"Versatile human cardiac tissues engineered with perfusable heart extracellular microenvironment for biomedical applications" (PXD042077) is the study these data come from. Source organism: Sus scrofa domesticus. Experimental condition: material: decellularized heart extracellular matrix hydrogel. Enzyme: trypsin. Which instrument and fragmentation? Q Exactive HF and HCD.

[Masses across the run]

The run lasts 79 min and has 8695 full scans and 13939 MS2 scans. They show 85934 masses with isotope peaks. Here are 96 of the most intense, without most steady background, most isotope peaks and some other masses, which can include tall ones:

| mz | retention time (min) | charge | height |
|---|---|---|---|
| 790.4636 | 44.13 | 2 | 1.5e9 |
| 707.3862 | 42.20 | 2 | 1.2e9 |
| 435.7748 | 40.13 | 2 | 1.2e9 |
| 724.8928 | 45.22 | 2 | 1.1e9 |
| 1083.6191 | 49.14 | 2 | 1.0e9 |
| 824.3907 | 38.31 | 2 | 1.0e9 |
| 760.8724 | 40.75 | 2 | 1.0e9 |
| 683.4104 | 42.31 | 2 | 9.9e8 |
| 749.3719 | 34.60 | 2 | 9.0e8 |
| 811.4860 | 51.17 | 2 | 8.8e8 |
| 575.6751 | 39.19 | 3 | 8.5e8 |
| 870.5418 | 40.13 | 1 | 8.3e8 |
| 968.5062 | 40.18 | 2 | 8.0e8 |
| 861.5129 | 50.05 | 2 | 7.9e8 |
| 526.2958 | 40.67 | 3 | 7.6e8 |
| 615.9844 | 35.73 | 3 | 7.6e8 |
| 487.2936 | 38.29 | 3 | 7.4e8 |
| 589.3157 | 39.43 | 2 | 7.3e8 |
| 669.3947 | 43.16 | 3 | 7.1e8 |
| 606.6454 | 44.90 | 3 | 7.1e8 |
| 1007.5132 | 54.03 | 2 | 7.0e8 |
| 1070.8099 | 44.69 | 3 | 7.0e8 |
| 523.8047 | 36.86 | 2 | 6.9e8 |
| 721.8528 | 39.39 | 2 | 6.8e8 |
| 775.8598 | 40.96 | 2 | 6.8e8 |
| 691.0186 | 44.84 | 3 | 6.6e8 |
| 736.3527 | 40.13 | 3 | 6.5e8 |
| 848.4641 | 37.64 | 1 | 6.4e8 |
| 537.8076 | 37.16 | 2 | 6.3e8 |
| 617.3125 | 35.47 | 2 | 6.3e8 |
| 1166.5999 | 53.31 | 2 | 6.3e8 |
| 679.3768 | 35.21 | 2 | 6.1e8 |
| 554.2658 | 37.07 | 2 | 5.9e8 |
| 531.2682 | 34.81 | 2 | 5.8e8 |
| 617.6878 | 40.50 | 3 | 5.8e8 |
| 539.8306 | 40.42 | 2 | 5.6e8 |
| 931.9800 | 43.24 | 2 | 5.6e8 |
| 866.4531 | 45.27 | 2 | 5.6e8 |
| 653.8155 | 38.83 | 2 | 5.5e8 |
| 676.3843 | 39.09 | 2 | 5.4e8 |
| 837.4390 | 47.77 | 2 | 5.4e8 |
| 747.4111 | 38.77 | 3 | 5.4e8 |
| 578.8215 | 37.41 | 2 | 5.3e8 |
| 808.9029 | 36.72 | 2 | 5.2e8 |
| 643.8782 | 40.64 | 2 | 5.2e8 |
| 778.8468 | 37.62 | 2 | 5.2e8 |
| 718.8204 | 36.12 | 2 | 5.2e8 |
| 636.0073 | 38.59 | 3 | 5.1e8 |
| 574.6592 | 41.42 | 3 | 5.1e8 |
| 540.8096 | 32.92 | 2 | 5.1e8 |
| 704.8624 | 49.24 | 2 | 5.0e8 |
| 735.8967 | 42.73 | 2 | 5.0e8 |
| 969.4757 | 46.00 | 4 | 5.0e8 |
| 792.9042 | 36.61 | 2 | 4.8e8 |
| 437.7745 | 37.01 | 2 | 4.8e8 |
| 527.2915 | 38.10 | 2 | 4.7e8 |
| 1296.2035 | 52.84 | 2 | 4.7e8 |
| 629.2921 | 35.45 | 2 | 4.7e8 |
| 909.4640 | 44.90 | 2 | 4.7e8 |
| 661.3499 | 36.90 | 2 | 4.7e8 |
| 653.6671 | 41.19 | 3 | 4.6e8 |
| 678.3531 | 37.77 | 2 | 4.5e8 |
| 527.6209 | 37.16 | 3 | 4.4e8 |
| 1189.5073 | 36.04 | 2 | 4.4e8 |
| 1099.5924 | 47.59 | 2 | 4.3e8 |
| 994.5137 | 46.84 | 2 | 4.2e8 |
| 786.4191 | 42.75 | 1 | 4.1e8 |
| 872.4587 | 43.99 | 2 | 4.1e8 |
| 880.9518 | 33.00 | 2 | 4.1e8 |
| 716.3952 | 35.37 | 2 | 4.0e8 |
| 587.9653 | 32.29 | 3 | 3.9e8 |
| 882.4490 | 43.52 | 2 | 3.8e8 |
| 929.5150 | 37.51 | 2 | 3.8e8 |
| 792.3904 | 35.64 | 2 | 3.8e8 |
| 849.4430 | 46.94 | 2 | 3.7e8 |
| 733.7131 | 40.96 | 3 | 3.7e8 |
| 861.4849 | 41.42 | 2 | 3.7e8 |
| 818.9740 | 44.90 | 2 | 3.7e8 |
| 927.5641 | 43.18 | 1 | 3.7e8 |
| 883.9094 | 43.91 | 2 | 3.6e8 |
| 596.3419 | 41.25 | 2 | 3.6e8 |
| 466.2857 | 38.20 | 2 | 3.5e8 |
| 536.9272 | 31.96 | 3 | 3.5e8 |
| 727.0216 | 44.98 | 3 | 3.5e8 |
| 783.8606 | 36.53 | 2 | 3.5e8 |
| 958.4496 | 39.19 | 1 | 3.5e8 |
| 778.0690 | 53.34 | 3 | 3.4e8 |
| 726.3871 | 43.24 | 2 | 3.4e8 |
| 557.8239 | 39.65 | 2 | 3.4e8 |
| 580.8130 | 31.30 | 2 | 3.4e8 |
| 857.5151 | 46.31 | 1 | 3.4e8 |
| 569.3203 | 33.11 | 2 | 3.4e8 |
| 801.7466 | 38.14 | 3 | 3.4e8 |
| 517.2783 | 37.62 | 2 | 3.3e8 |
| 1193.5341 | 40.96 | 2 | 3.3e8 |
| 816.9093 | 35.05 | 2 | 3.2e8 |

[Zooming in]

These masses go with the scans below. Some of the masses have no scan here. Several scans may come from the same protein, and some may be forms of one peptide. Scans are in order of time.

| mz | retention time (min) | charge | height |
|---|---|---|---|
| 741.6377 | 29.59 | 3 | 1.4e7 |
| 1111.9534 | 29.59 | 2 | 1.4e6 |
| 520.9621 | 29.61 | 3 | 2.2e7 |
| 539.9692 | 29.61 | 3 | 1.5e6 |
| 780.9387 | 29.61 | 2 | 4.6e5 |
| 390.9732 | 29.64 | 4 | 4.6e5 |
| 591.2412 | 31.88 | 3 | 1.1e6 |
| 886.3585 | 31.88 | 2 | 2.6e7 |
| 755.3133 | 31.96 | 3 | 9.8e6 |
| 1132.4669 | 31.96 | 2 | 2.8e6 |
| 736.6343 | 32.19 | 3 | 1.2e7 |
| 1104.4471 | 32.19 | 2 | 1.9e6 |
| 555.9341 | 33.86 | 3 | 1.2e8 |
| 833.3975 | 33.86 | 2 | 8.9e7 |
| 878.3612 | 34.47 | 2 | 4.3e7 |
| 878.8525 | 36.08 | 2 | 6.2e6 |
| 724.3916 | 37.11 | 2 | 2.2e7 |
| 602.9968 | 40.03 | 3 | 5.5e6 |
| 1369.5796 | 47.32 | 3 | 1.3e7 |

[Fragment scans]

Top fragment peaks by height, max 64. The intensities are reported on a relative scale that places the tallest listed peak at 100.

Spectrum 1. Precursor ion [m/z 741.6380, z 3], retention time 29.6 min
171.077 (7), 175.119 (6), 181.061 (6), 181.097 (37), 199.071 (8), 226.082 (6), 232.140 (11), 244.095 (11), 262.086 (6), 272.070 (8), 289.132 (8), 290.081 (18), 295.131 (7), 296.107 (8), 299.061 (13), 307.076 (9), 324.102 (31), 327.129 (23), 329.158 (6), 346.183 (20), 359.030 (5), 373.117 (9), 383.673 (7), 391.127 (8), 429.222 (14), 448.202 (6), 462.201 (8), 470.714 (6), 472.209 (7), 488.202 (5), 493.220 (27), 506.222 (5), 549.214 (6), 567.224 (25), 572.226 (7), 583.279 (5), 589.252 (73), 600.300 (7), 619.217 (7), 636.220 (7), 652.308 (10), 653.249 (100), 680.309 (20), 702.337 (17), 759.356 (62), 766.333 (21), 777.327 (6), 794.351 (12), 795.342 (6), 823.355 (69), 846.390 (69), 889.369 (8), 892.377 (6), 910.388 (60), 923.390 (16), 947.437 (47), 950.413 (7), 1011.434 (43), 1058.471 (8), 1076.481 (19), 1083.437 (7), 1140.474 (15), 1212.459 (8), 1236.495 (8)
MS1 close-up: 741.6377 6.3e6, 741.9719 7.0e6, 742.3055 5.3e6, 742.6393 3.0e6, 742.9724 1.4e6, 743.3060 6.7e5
First choice: YC[Carbamidomethyl]KDINEC[Carbamidomethyl]ETSGIC[Carbamidomethyl]M[Oxidation]NGR
Confidence in the match: 99%
Close rivals: none found
Explained peaks: y1 at 175.119, int NE-H2O at 226.082, y2 at 232.140, int NE at 244.095, int M[Oxidation]N at 262.086, int EC[Carbamidomethyl]-H2O at 272.070, int C[Carbamidomethyl]K at 289.132, int EC[Carbamidomethyl] at 290.081, y5-CH4SO 2+ at 295.131, a2 at 296.107, b2 at 324.102, y5 2+ at 327.129, y3-NH3 at 329.158, y3 at 346.183, int C[Carbamidomethyl]ET-H2O at 373.117, y6 2+ at 383.673, int C[Carbamidomethyl]ET at 391.127, y4-CH4SO at 429.222, b7 2+ at 462.201, y4 at 493.220, y9 2+ at 506.222, b4-H2O at 549.214, b4 at 567.224, y5-CH4SO at 589.252, y5-NH3 at 636.220, a5 at 652.308, y5 at 653.249, b5 at 680.309, y6-CH4SO at 702.337, y7-CH4SO at 759.356, y6 at 766.333, b6-NH3 at 777.327, b6 at 794.351, y7 at 823.355, y8-CH4SO at 846.390, y8-H2O at 892.377, y8 at 910.388, b7 at 923.390, y9-CH4SO at 947.437, y16 2+ at 950.413, y9 at 1011.434, y10-CH4SO at 1076.481, y10 at 1140.474, b9 at 1212.459

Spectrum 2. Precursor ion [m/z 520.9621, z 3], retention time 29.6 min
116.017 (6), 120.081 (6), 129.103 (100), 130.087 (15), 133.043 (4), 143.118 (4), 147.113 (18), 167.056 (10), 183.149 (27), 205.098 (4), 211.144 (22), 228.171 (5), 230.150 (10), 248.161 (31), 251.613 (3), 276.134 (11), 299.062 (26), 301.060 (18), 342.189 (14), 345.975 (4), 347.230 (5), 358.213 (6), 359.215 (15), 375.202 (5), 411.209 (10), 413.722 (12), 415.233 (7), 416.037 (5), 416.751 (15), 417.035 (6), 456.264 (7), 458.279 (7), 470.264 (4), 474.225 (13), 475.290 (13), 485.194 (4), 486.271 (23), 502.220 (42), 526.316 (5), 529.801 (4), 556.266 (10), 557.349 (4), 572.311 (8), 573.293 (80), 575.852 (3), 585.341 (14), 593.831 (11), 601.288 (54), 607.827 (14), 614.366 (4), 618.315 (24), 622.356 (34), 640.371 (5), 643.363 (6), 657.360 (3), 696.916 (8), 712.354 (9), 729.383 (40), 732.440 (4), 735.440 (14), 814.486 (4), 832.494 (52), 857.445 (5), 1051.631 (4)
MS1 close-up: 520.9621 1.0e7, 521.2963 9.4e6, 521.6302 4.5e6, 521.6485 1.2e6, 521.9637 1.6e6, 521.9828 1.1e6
First choice: RGQC[Carbamidomethyl]VKPLFGAVTK
Confidence in the match: 99%
Close rivals: none found
Explained peaks: imm. F at 120.081, y1-H2O at 129.103, y1-NH3 at 130.087, imm. C(cam) at 133.043, y1 at 147.113, int PL-CO at 183.149, int FG at 205.098, int PL at 211.144, int VK at 228.171, y2-H2O at 230.150, y2 at 248.161, b4 2+ at 251.613, int FGA at 276.134, b3 at 342.189, y3 at 347.230, int PLF at 358.213, y7-H2O 2+ at 359.215, int FGAV at 375.202, b7 2+ at 413.722, int PLFG at 415.233, y8 2+ at 416.751, b8 2+ at 470.264, a4 at 474.225, y5 at 475.290, b4-NH3 at 485.194, int PLFGA at 486.271, b4 at 502.220, b10 2+ at 572.311, a5 at 573.293, int PLFGAV at 585.341, b5 at 601.288, b11 2+ at 607.827, y6 at 622.356, b12 2+ at 657.360, b6-NH3 at 712.354, b6 at 729.383, y7 at 735.440, y8-H2O at 814.486, y8 at 832.494

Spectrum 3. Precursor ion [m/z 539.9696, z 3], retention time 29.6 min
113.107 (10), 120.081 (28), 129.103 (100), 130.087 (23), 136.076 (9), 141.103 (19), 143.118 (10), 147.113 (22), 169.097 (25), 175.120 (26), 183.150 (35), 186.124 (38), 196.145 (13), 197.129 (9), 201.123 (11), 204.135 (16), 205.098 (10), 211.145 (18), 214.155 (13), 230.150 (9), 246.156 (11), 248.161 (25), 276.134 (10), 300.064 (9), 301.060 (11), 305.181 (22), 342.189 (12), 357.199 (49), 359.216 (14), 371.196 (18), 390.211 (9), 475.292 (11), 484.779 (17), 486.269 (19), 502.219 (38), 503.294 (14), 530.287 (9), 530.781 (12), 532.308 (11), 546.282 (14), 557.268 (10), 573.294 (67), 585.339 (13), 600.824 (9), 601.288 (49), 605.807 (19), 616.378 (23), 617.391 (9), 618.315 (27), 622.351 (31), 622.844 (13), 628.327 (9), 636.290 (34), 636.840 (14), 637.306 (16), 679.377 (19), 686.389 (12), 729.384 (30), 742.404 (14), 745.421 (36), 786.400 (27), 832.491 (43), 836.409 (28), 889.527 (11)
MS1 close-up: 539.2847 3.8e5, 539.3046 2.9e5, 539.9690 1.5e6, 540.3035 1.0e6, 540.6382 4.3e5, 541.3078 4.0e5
Relative to scan 2, the neutral mass is about 57.02 Da heavier. Shared peaks include that scan's b3, b4, b5, y1, y2, y5, y6 and y8. Shifted by that mass, divided by the ion's charge: scan 2's b6 to 786.400, b10 2+ to 600.824.
First choice: RGQC[Carbamidomethyl]VK[Carbamidomethyl]PLFGAVTK
Confidence in the match: 70%
Close rivals: something unlisted (confidence 30%)
Explained peaks: imm. F at 120.081, y1-H2O at 129.103, y1-NH3 at 130.087, y1 at 147.113, y4-NH3 2+ at 201.123, y2-H2O at 230.150, y2 at 248.161, int FGA at 276.134, b3 at 342.189, y7-H2O 2+ at 359.216, y5 at 475.292, int PLFGA at 486.269, b4 at 502.219, a5 at 573.294, int PLFGAV at 585.339, b10 2+ at 600.824, b5 at 601.288, y6 at 622.351, b6 at 786.400, y8 at 832.491

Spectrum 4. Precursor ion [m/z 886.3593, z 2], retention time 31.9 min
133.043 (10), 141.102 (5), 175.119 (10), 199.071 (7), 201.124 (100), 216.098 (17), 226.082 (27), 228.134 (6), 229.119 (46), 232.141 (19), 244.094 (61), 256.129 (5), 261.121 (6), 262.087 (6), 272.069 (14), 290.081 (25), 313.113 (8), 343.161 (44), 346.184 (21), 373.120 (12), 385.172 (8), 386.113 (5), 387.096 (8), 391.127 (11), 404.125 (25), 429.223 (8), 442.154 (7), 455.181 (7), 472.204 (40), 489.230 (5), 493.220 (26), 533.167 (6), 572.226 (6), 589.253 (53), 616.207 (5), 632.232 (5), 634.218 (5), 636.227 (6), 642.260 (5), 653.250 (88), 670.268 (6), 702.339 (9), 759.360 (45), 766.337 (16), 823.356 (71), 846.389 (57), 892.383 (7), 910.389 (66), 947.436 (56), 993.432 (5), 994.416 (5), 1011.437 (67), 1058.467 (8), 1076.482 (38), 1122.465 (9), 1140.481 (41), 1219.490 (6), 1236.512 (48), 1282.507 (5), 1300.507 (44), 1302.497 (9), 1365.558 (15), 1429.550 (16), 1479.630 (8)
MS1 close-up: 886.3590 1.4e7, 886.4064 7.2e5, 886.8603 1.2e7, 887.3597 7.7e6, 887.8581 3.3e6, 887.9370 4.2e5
Relative to scan 1, the neutral mass is about 451.19 Da lighter. Shared peaks include scan 1's y3, y4, y5, y6, y7, y8, y9 and y10. Shifted by that mass: that scan's b5 to 229.119 (b2 here), b6 to 343.161 (b3 here), b7 to 472.204 (b4 here).
First choice: DINEC[Carbamidomethyl]ETSGIC[Carbamidomethyl]M[Oxidation]NGR
Confidence in the match: 99%
Close rivals: none found
Explained peaks: imm. C(cam) at 133.043, y1 at 175.119, a2 at 201.124, int NE-CO at 216.098, int NE-H2O at 226.082, int IN at 228.134, b2 at 229.119, y2 at 232.141, int NE at 244.094, int M[Oxidation]N at 262.087, int EC[Carbamidomethyl]-H2O at 272.069, int EC[Carbamidomethyl] at 290.081, b3 at 343.161, y3 at 346.184, int C[Carbamidomethyl]ET-H2O at 373.120, int NEC[Carbamidomethyl]-H2O at 386.113, int C[Carbamidomethyl]ET at 391.127, int NEC[Carbamidomethyl] at 404.125, y4-CH4SO at 429.223, b4-NH3 at 455.181, b4 at 472.204, y4 at 493.220, int NEC[Carbamidomethyl]E at 533.167, y5-CH4SO at 589.253, b5 at 632.232, y5-NH3 at 636.227, y5 at 653.250, y6-CH4SO at 702.339, y7-CH4SO at 759.360, y6 at 766.337, y7 at 823.356, y8-CH4SO at 846.389, y8-H2O at 892.383, y8 at 910.389, y9-CH4SO at 947.436, y9-H2O at 993.432, y9-NH3 at 994.416, y9 at 1011.437, y10-CH4SO at 1076.482, y10-H2O at 1122.465, y10 at 1140.481, y11-CH4SO at 1236.512, y11-H2O at 1282.507, y11 at 1300.507, y12-CH4SO at 1365.558, y12 at 1429.550

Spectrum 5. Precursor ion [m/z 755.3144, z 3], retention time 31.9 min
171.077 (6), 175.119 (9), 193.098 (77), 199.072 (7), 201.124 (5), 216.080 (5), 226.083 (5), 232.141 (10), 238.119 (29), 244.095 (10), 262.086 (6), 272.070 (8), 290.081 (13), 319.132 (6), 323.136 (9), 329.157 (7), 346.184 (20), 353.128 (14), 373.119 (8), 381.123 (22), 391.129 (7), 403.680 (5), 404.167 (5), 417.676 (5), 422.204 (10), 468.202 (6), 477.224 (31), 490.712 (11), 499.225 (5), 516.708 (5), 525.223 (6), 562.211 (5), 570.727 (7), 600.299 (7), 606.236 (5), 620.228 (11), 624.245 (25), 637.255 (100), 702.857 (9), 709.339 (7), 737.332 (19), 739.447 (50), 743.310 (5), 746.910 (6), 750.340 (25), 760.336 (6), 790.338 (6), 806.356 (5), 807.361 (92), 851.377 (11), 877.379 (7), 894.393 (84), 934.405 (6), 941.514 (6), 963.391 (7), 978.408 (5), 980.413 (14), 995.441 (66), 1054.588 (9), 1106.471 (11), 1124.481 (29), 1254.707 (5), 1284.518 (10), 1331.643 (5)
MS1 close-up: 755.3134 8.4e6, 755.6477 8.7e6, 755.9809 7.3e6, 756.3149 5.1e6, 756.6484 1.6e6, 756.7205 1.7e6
Compared with scan 1, the neutral mass is about 41.03 Da heavier. The peaks in common include scan 1's y1, y2 and y3. Shifted by that mass: scan 1's y6 to 807.361 (y7 here).
First choice: [Carbamidomethyl]-YC[Carbamidomethyl]KDINEC[Carbamidomethyl]ETSGIC[Carbamidomethyl]MNGR
Confidence in the match: 90%
Close rivals: none found
Explained peaks: y1 at 175.119, a1 at 193.098, int NE-H2O at 226.083, y2 at 232.141, int NE at 244.095, int EC[Carbamidomethyl]-CO at 262.086, int EC[Carbamidomethyl]-H2O at 272.070, int EC[Carbamidomethyl] at 290.081, y5 2+ at 319.132, y3-NH3 at 329.157, y3 at 346.184, a2 at 353.128, int C[Carbamidomethyl]ET-H2O at 373.119, b2 at 381.123, int C[Carbamidomethyl]ET at 391.129, b6-NH3 2+ at 417.676, y4 at 477.224, b7 2+ at 490.712, b8-NH3 2+ at 562.211, b8 2+ at 570.727, b4-H2O at 606.236, y5-NH3 at 620.228, b4 at 624.245, y5 at 637.255, a5 at 709.339, b5 at 737.332, y6 at 750.340, y7-NH3 at 790.338, y7 at 807.361, b6 at 851.377, y8 at 894.393, b7-NH3 at 963.391, y9-NH3 at 978.408, b7 at 980.413, y9 at 995.441, y10-H2O at 1106.471, y10 at 1124.481, y11 at 1284.518

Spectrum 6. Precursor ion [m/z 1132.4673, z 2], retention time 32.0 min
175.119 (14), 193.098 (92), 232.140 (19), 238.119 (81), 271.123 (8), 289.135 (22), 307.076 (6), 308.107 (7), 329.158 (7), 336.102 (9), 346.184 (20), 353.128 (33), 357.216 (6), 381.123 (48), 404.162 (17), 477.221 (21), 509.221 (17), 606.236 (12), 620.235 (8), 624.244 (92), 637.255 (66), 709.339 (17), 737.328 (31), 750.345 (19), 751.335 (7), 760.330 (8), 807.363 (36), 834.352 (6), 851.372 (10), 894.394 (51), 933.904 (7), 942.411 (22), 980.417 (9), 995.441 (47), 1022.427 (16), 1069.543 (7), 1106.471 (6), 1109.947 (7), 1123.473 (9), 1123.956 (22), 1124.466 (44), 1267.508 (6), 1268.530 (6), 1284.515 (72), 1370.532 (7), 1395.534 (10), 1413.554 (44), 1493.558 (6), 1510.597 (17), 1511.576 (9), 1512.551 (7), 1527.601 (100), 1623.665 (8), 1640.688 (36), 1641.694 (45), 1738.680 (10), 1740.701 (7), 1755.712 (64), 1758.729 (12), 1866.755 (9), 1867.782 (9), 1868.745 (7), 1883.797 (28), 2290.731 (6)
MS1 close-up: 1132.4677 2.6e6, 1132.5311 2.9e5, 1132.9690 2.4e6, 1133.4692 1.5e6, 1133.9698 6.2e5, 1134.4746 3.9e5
The same neutral mass as scan 5, in a different charge state and at about the same time. Recurring here: that scan's y3, y4, y5, y6, y7, y8, y9 and y11.
First choice: [Carbamidomethyl]-YC[Carbamidomethyl]KDINEC[Carbamidomethyl]ETSGIC[Carbamidomethyl]MNGR
Confidence in the match: 90%
Close rivals: none found
Explained peaks: y1 at 175.119, a1 at 193.098, y2 at 232.140, int C[Carbamidomethyl]K at 289.135, y3-NH3 at 329.158, y3 at 346.184, a2 at 353.128, int KDI at 357.216, b2 at 381.123, int C[Carbamidomethyl]KD at 404.162, y4 at 477.221, b3 at 509.221, b4-H2O at 606.236, y5-NH3 at 620.235, b4 at 624.244, y5 at 637.255, a5 at 709.339, b5 at 737.328, y6 at 750.345, y7 at 807.363, b6-NH3 at 834.352, b6 at 851.372, y8 at 894.394, y16-NH3 2+ at 933.904, y16 2+ at 942.411, b7 at 980.417, y9 at 995.441, y17 2+ at 1022.427, y10-H2O at 1106.471, precursor-H2O 2+ at 1123.473, precursor-NH3 2+ at 1123.956, precursor-NH3 2+ iso1 at 1124.466, y11 at 1284.515, b10 at 1370.532, y12-H2O at 1395.534, y12 at 1413.554, y13 at 1527.601, y14-NH3 at 1623.665, y14 at 1640.688, y14 iso1 at 1641.694, y15-NH3 at 1738.680, y15 at 1755.712, y16-NH3 at 1866.755, y16 at 1883.797

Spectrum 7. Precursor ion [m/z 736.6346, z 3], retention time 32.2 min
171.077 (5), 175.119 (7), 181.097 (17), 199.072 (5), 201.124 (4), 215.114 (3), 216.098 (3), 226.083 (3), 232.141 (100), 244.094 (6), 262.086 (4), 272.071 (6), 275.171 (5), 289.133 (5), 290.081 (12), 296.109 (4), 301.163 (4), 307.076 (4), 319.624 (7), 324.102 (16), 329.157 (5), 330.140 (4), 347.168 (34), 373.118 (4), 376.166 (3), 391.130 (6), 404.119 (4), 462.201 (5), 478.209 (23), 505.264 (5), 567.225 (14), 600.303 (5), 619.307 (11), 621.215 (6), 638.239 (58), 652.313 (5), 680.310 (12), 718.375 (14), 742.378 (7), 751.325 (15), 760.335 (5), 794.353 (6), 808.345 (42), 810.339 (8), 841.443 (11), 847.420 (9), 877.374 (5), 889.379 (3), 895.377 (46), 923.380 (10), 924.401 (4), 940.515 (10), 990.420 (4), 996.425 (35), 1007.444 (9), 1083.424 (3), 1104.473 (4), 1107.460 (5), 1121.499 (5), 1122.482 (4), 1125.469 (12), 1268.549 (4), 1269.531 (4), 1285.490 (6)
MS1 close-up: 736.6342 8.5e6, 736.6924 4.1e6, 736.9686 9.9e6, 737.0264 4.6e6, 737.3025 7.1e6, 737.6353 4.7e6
Compared with scan 6, the neutral mass is about 56.04 Da lighter. The peaks in common include that scan's y1 and y2. Moved by the same mass: that scan's y7 to 751.325 (y6 here).
First choice: YC[Carbamidomethyl]KDINEC[Carbamidomethyl]ETSGIC[Carbamidomethyl]MN[Deamidated]GR
Confidence in the match: 99%
Close rivals: none found
Explained peaks: y1 at 175.119, y2-NH3 at 215.114, int NE-CO at 216.098, int NE-H2O at 226.083, y2 at 232.141, int NE at 244.094, int EC[Carbamidomethyl]-CO at 262.086, int EC[Carbamidomethyl]-H2O at 272.071, int C[Carbamidomethyl]K at 289.133, int EC[Carbamidomethyl] at 290.081, a2 at 296.109, y5 2+ at 319.624, b2 at 324.102, y3-H2O at 329.157, y3-NH3 at 330.140, y3 at 347.168, int C[Carbamidomethyl]ET-H2O at 373.118, y6 2+ at 376.166, int C[Carbamidomethyl]ET at 391.130, b7 2+ at 462.201, y4 at 478.209, b4 at 567.225, y5-NH3 at 621.215, y5 at 638.239, a5 at 652.313, b5 at 680.310, y6 at 751.325, b6 at 794.353, y7 at 808.345, y8-H2O at 877.374, y8 at 895.377, y9 at 996.425, b8 at 1083.424, y10-H2O at 1107.460, y10 at 1125.469, y11 at 1285.490

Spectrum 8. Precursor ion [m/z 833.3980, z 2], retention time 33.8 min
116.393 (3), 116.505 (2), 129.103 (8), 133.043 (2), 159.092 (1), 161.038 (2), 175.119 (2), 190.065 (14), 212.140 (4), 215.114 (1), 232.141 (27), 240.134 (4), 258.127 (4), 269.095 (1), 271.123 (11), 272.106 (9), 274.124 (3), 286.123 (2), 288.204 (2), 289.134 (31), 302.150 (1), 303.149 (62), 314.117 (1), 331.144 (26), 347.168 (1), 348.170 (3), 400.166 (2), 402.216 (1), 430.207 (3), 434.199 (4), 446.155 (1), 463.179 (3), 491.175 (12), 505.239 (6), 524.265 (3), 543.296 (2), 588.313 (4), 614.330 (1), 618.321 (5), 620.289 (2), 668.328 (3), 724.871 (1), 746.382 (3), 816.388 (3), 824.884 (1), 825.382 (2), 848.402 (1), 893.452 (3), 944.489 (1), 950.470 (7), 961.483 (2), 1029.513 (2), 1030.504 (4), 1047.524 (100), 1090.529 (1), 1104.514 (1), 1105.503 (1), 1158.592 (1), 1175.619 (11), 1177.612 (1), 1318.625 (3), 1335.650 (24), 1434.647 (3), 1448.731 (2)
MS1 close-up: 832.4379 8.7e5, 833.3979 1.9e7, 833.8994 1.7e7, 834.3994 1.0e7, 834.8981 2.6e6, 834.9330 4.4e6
First choice: [Carbamidomethyl]-C[Carbamidomethyl]IC[Carbamidomethyl]KPGFQLASDGR
Confidence in the match: 90%
Close rivals: none found
Explained peaks: imm. C(cam) at 133.043, y1 at 175.119, a1 at 190.065, y2-NH3 at 215.114, y2 at 232.141, int IC[Carbamidomethyl] at 274.124, int C[Carbamidomethyl]K at 289.134, int PGF at 302.150, a2 at 303.149, b2 at 331.144, y3 at 347.168, int IC[Carbamidomethyl]K at 402.216, int PGFQ at 430.207, y4 at 434.199, a3 at 463.179, b3 at 491.175, y5 at 505.239, y10 2+ at 524.265, int PGFQL at 543.296, y11 2+ at 588.313, int PGFQLA at 614.330, y6 at 618.321, y12 2+ at 668.328, y13 2+ at 724.871, y7 at 746.382, precursor-NH3 2+ at 824.884, precursor-NH3 2+ iso1 at 825.382, y8 at 893.452, y9 at 950.470, y10-H2O at 1029.513, y10-NH3 at 1030.504, y10 at 1047.524, y11-NH3 at 1158.592, y11 at 1175.619, y12-NH3 at 1318.625, y12 at 1335.650, b12 at 1434.647, y13 at 1448.731

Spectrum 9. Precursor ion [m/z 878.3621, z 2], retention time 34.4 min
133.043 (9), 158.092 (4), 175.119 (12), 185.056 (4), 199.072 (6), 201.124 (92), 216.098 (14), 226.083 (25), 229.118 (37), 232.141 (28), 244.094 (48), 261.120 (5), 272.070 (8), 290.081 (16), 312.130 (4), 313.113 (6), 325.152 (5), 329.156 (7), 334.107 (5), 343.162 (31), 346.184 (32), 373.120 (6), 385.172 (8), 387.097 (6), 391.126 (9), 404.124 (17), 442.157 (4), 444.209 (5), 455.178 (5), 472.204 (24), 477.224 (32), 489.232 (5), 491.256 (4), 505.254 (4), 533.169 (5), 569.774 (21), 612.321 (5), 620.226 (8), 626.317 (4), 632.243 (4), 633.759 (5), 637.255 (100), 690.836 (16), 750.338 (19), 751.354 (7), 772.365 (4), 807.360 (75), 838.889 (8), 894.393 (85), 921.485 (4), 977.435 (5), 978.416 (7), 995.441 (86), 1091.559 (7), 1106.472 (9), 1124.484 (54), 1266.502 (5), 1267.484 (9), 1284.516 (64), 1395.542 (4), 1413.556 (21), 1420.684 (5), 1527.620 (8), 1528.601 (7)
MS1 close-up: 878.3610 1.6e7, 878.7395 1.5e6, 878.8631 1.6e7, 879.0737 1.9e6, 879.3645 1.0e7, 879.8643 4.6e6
Relative to scan 4, this peptide measures about 15.99 Da lighter. Shared peaks include scan 4's b2, b3, b4, y1, y2 and y3. Shifted by that mass: that scan's y4 to 477.224, y5 to 637.255, y6 to 750.338, y7 to 807.360, y8 to 894.393.
First choice: DINEC[Carbamidomethyl]ETSGIC[Carbamidomethyl]MNGR
Confidence in the match: 99%
Close rivals: none found
Explained peaks: imm. C(cam) at 133.043, y1-NH3 at 158.092, y1 at 175.119, a2 at 201.124, int NE-CO at 216.098, int NE-H2O at 226.083, b2 at 229.118, y2 at 232.141, int NE at 244.094, int EC[Carbamidomethyl]-H2O at 272.070, int EC[Carbamidomethyl] at 290.081, b3-H2O at 325.152, y3-NH3 at 329.156, b3 at 343.162, y3 at 346.184, int C[Carbamidomethyl]ET-H2O at 373.120, int C[Carbamidomethyl]ET at 391.126, int NEC[Carbamidomethyl] at 404.124, a4 at 444.209, b4-NH3 at 455.178, b4 at 472.204, y4 at 477.224, int NEC[Carbamidomethyl]E at 533.169, y5-NH3 at 620.226, y11-H2O 2+ at 633.759, y5 at 637.255, y6 at 750.338, y7 at 807.360, y8 at 894.393, y9-H2O at 977.435, y9-NH3 at 978.416, y9 at 995.441, y10-H2O at 1106.472, y10 at 1124.484, y11-H2O at 1266.502, y11-NH3 at 1267.484, y11 at 1284.516, y12-H2O at 1395.542, y12 at 1413.556

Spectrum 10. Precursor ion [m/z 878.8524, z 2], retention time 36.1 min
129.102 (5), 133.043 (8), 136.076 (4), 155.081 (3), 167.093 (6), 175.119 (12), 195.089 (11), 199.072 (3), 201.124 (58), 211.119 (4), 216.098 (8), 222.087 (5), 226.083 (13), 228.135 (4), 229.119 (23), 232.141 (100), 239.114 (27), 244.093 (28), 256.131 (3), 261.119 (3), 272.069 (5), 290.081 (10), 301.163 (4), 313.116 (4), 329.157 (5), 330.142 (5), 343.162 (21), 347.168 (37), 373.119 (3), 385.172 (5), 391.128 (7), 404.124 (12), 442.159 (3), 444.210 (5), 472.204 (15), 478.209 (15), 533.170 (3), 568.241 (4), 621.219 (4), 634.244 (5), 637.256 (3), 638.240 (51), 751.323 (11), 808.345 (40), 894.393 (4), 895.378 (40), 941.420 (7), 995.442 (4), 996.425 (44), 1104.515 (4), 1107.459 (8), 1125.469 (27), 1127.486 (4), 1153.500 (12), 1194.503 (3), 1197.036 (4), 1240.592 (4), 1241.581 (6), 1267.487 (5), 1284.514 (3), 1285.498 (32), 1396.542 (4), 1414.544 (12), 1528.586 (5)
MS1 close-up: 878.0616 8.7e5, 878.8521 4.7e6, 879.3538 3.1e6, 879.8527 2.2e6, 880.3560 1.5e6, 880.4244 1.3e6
Against scan 9, this peptide measures about 0.98 Da heavier. Shared peaks include that scan's b2, b3, b4, y1 and y2. Moved by the same mass: scan 9's y3 to 347.168, y4 to 478.209, y5 to 638.240, y6 to 751.323, y7 to 808.345.
First choice: DINEC[Carbamidomethyl]ETSGIC[Carbamidomethyl]MN[Deamidated]GR
Confidence in the match: 99%
Close rivals: none found
Explained peaks: imm. C(cam) at 133.043, y1 at 175.119, a2 at 201.124, int NE-CO at 216.098, int NE-H2O at 226.083, int IN at 228.135, b2 at 229.119, y2 at 232.141, int NE at 244.093, int EC[Carbamidomethyl]-H2O at 272.069, int EC[Carbamidomethyl] at 290.081, y3-H2O at 329.157, y3-NH3 at 330.142, b3 at 343.162, y3 at 347.168, int C[Carbamidomethyl]ET-H2O at 373.119, int C[Carbamidomethyl]ET at 391.128, int NEC[Carbamidomethyl] at 404.124, a4 at 444.210, b4 at 472.204, y4 at 478.209, int NEC[Carbamidomethyl]E at 533.170, y5-NH3 at 621.219, y11-H2O 2+ at 634.244, y5 at 638.240, y6 at 751.323, y7 at 808.345, y8 at 895.378, y9 at 996.425, y10-H2O at 1107.459, y10 at 1125.469, y11-H2O at 1267.487, y11 at 1285.498, y12-H2O at 1396.542, y12 at 1414.544, y13 at 1528.586

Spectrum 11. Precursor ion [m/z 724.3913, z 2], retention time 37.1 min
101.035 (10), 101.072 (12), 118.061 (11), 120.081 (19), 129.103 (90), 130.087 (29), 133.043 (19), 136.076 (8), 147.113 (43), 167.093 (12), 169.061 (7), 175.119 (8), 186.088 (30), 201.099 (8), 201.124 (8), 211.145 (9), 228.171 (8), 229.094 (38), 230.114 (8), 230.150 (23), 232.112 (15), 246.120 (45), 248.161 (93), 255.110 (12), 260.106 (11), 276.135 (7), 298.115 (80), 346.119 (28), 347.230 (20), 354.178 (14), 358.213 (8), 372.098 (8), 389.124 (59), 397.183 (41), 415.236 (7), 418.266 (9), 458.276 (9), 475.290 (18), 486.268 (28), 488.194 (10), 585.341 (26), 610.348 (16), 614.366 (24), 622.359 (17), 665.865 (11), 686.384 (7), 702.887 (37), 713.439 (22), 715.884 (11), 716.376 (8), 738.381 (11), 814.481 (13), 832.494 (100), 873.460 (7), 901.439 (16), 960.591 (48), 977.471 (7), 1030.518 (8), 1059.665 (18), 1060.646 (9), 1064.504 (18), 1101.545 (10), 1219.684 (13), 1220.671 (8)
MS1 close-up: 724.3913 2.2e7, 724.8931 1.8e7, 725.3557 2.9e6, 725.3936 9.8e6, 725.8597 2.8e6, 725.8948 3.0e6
Compared with scan 2, this peptide measures about 113.10 Da lighter. Recurring here: that scan's y1, y2, y3, y5, y6 and y8. Moved by the same mass: that scan's b3 to 229.094 (b2 here), b4 to 389.124 (b3 here), b5 to 488.194 (b4 here).
First choice: [Carbamyl]-GQC[Carbamidomethyl]VKPLFGAVTK
Confidence in the match: 90%
Close rivals: none found
Explained peaks: b1 at 101.035, imm. Q at 101.072, imm. F at 120.081, y1-H2O at 129.103, y1-NH3 at 130.087, imm. C(cam) at 133.043, y1 at 147.113, a2 at 201.099, int VT at 201.124, int PL at 211.145, int VK at 228.171, b2 at 229.094, y2-H2O at 230.150, int C[Carbamidomethyl]V-CO at 232.112, y2 at 248.161, int C[Carbamidomethyl]V at 260.106, int FGA at 276.135, y3 at 347.230, int PLF at 358.213, b3-NH3 at 372.098, b3 at 389.124, int PLFG at 415.236, y4 at 418.266, y5 at 475.290, b4 at 488.194, int PLFGAV at 585.341, y11 2+ at 610.348, y6 at 622.359, y12-NH3 2+ at 665.865, precursor-NH3 2+ at 715.884, y8-H2O at 814.481, y8 at 832.494, y9 at 960.591, b9 at 1030.518, y10 at 1059.665, b10 at 1101.545, y11 at 1219.684

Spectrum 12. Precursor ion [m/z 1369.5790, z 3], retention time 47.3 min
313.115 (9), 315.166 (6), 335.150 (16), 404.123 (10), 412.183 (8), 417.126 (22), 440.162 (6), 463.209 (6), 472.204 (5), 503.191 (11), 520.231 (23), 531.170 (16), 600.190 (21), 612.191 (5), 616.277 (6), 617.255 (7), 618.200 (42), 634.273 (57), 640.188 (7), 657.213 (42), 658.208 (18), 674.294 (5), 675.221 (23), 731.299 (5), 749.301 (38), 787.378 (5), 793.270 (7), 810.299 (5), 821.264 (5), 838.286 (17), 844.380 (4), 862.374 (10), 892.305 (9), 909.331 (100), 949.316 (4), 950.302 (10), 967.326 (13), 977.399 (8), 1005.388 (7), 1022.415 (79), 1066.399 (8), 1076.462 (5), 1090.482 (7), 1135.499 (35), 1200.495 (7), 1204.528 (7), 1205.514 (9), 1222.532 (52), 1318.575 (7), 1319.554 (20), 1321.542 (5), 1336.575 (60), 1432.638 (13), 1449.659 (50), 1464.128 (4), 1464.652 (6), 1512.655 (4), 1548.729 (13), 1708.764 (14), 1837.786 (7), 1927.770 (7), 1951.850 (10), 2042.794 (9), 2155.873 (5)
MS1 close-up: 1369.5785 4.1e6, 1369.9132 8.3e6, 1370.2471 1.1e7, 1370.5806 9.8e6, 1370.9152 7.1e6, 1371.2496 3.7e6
First choice: C[Pyro-carbamidomethyl]IC[Carbamidomethyl]NSGYEVDSTGKNC[Carbamidomethyl]VDINEC[Carbamidomethyl]VLNSLLC[Carbamidomethyl]DNGQC[Carbamidomethyl]R
Confidence in the match: 75%
Close rivals: something unlisted (confidence 25%)
Explained peaks: int LNS at 315.166, y2 at 335.150, int NEC[Carbamidomethyl] at 404.123, b3 at 417.126, y3 at 463.209, int DINE at 472.204, int NEC[Carbamidomethyl]V at 503.191, y4 at 520.231, b4 at 531.170, b5-H2O at 600.190, b5 at 618.200, y5 at 634.273, b6-H2O at 657.213, b6 at 675.221, y6 at 749.301, b7-NH3 at 821.264, b7 at 838.286, y7-NH3 at 892.305, y7 at 909.331, b8-H2O at 949.316, b8-NH3 at 950.302, b8 at 967.326, y8-NH3 at 1005.388, y8 at 1022.415, b9 at 1066.399, y18 2+ at 1090.482, y9 at 1135.499, y10-H2O at 1204.528, y10-NH3 at 1205.514, y10 at 1222.532, y11-H2O at 1318.575, y11-NH3 at 1319.554, y11 at 1336.575, y12-NH3 at 1432.638, y12 at 1449.659, y26-NH3 2+ at 1512.655, y13 at 1548.729, y14 at 1708.764, y15 at 1837.786, b17 at 1927.770, y16 at 1951.850, b18 at 2042.794, b19 at 2155.873

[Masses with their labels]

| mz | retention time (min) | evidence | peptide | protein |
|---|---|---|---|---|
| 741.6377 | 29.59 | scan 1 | YC[Carbamidomethyl]KDINEC[Carbamidomethyl]ETSGIC[Carbamidomethyl]M[Oxidation]NGR | FBN1 |
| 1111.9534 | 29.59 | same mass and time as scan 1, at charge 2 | YC[Carbamidomethyl]KDINEC[Carbamidomethyl]ETSGIC[Carbamidomethyl]M[Oxidation]NGR | FBN1 |
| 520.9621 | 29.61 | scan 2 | RGQC[Carbamidomethyl]VKPLFGAVTK | FBN1 |
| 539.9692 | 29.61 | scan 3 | RGQC[Carbamidomethyl]VK[Carbamidomethyl]PLFGAVTK (uncertain) | FBN1, if the peptide is right |
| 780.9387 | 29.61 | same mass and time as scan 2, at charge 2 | RGQC[Carbamidomethyl]VKPLFGAVTK | FBN1 |
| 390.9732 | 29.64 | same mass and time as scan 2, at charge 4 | RGQC[Carbamidomethyl]VKPLFGAVTK | FBN1 |
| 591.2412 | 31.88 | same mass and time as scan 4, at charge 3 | DINEC[Carbamidomethyl]ETSGIC[Carbamidomethyl]M[Oxidation]NGR | FBN1 |
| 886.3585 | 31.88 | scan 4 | DINEC[Carbamidomethyl]ETSGIC[Carbamidomethyl]M[Oxidation]NGR | FBN1 |
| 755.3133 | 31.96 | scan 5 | [Carbamidomethyl]-YC[Carbamidomethyl]KDINEC[Carbamidomethyl]ETSGIC[Carbamidomethyl]MNGR | FBN1 |
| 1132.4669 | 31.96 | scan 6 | [Carbamidomethyl]-YC[Carbamidomethyl]KDINEC[Carbamidomethyl]ETSGIC[Carbamidomethyl]MNGR | FBN1 |
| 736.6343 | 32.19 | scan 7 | YC[Carbamidomethyl]KDINEC[Carbamidomethyl]ETSGIC[Carbamidomethyl]MN[Deamidated]GR | FBN1 |
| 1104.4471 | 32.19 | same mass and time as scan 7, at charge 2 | YC[Carbamidomethyl]KDINEC[Carbamidomethyl]ETSGIC[Carbamidomethyl]MN[Deamidated]GR | FBN1 |
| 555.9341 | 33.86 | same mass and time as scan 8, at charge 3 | [Carbamidomethyl]-C[Carbamidomethyl]IC[Carbamidomethyl]KPGFQLASDGR | FBN1 |
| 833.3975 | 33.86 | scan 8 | [Carbamidomethyl]-C[Carbamidomethyl]IC[Carbamidomethyl]KPGFQLASDGR | FBN1 |
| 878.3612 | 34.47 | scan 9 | DINEC[Carbamidomethyl]ETSGIC[Carbamidomethyl]MNGR | FBN1 |
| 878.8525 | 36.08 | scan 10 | DINEC[Carbamidomethyl]ETSGIC[Carbamidomethyl]MN[Deamidated]GR | FBN1 |
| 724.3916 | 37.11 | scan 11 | [Carbamyl]-GQC[Carbamidomethyl]VKPLFGAVTK | FBN1 |
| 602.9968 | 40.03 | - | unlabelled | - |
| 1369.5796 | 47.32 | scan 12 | C[Pyro-carbamidomethyl]IC[Carbamidomethyl]NSGYEVDSTGKNC[Carbamidomethyl]VDINEC[Carbamidomethyl]VLNSLLC[Carbamidomethyl]DNGQC[Carbamidomethyl]R (uncertain) | FBN1, if the peptide is right |

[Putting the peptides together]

- Scans 1, 2, 4, 5, 6, 7, 8, 9, 10 and 11: 5 peptides of Fibrillin-1 (FBN1, Q9TV36). These scans cover residues 596-627 and 667-680 of its 2871 residues. Scans 3 and 12 may belong here too.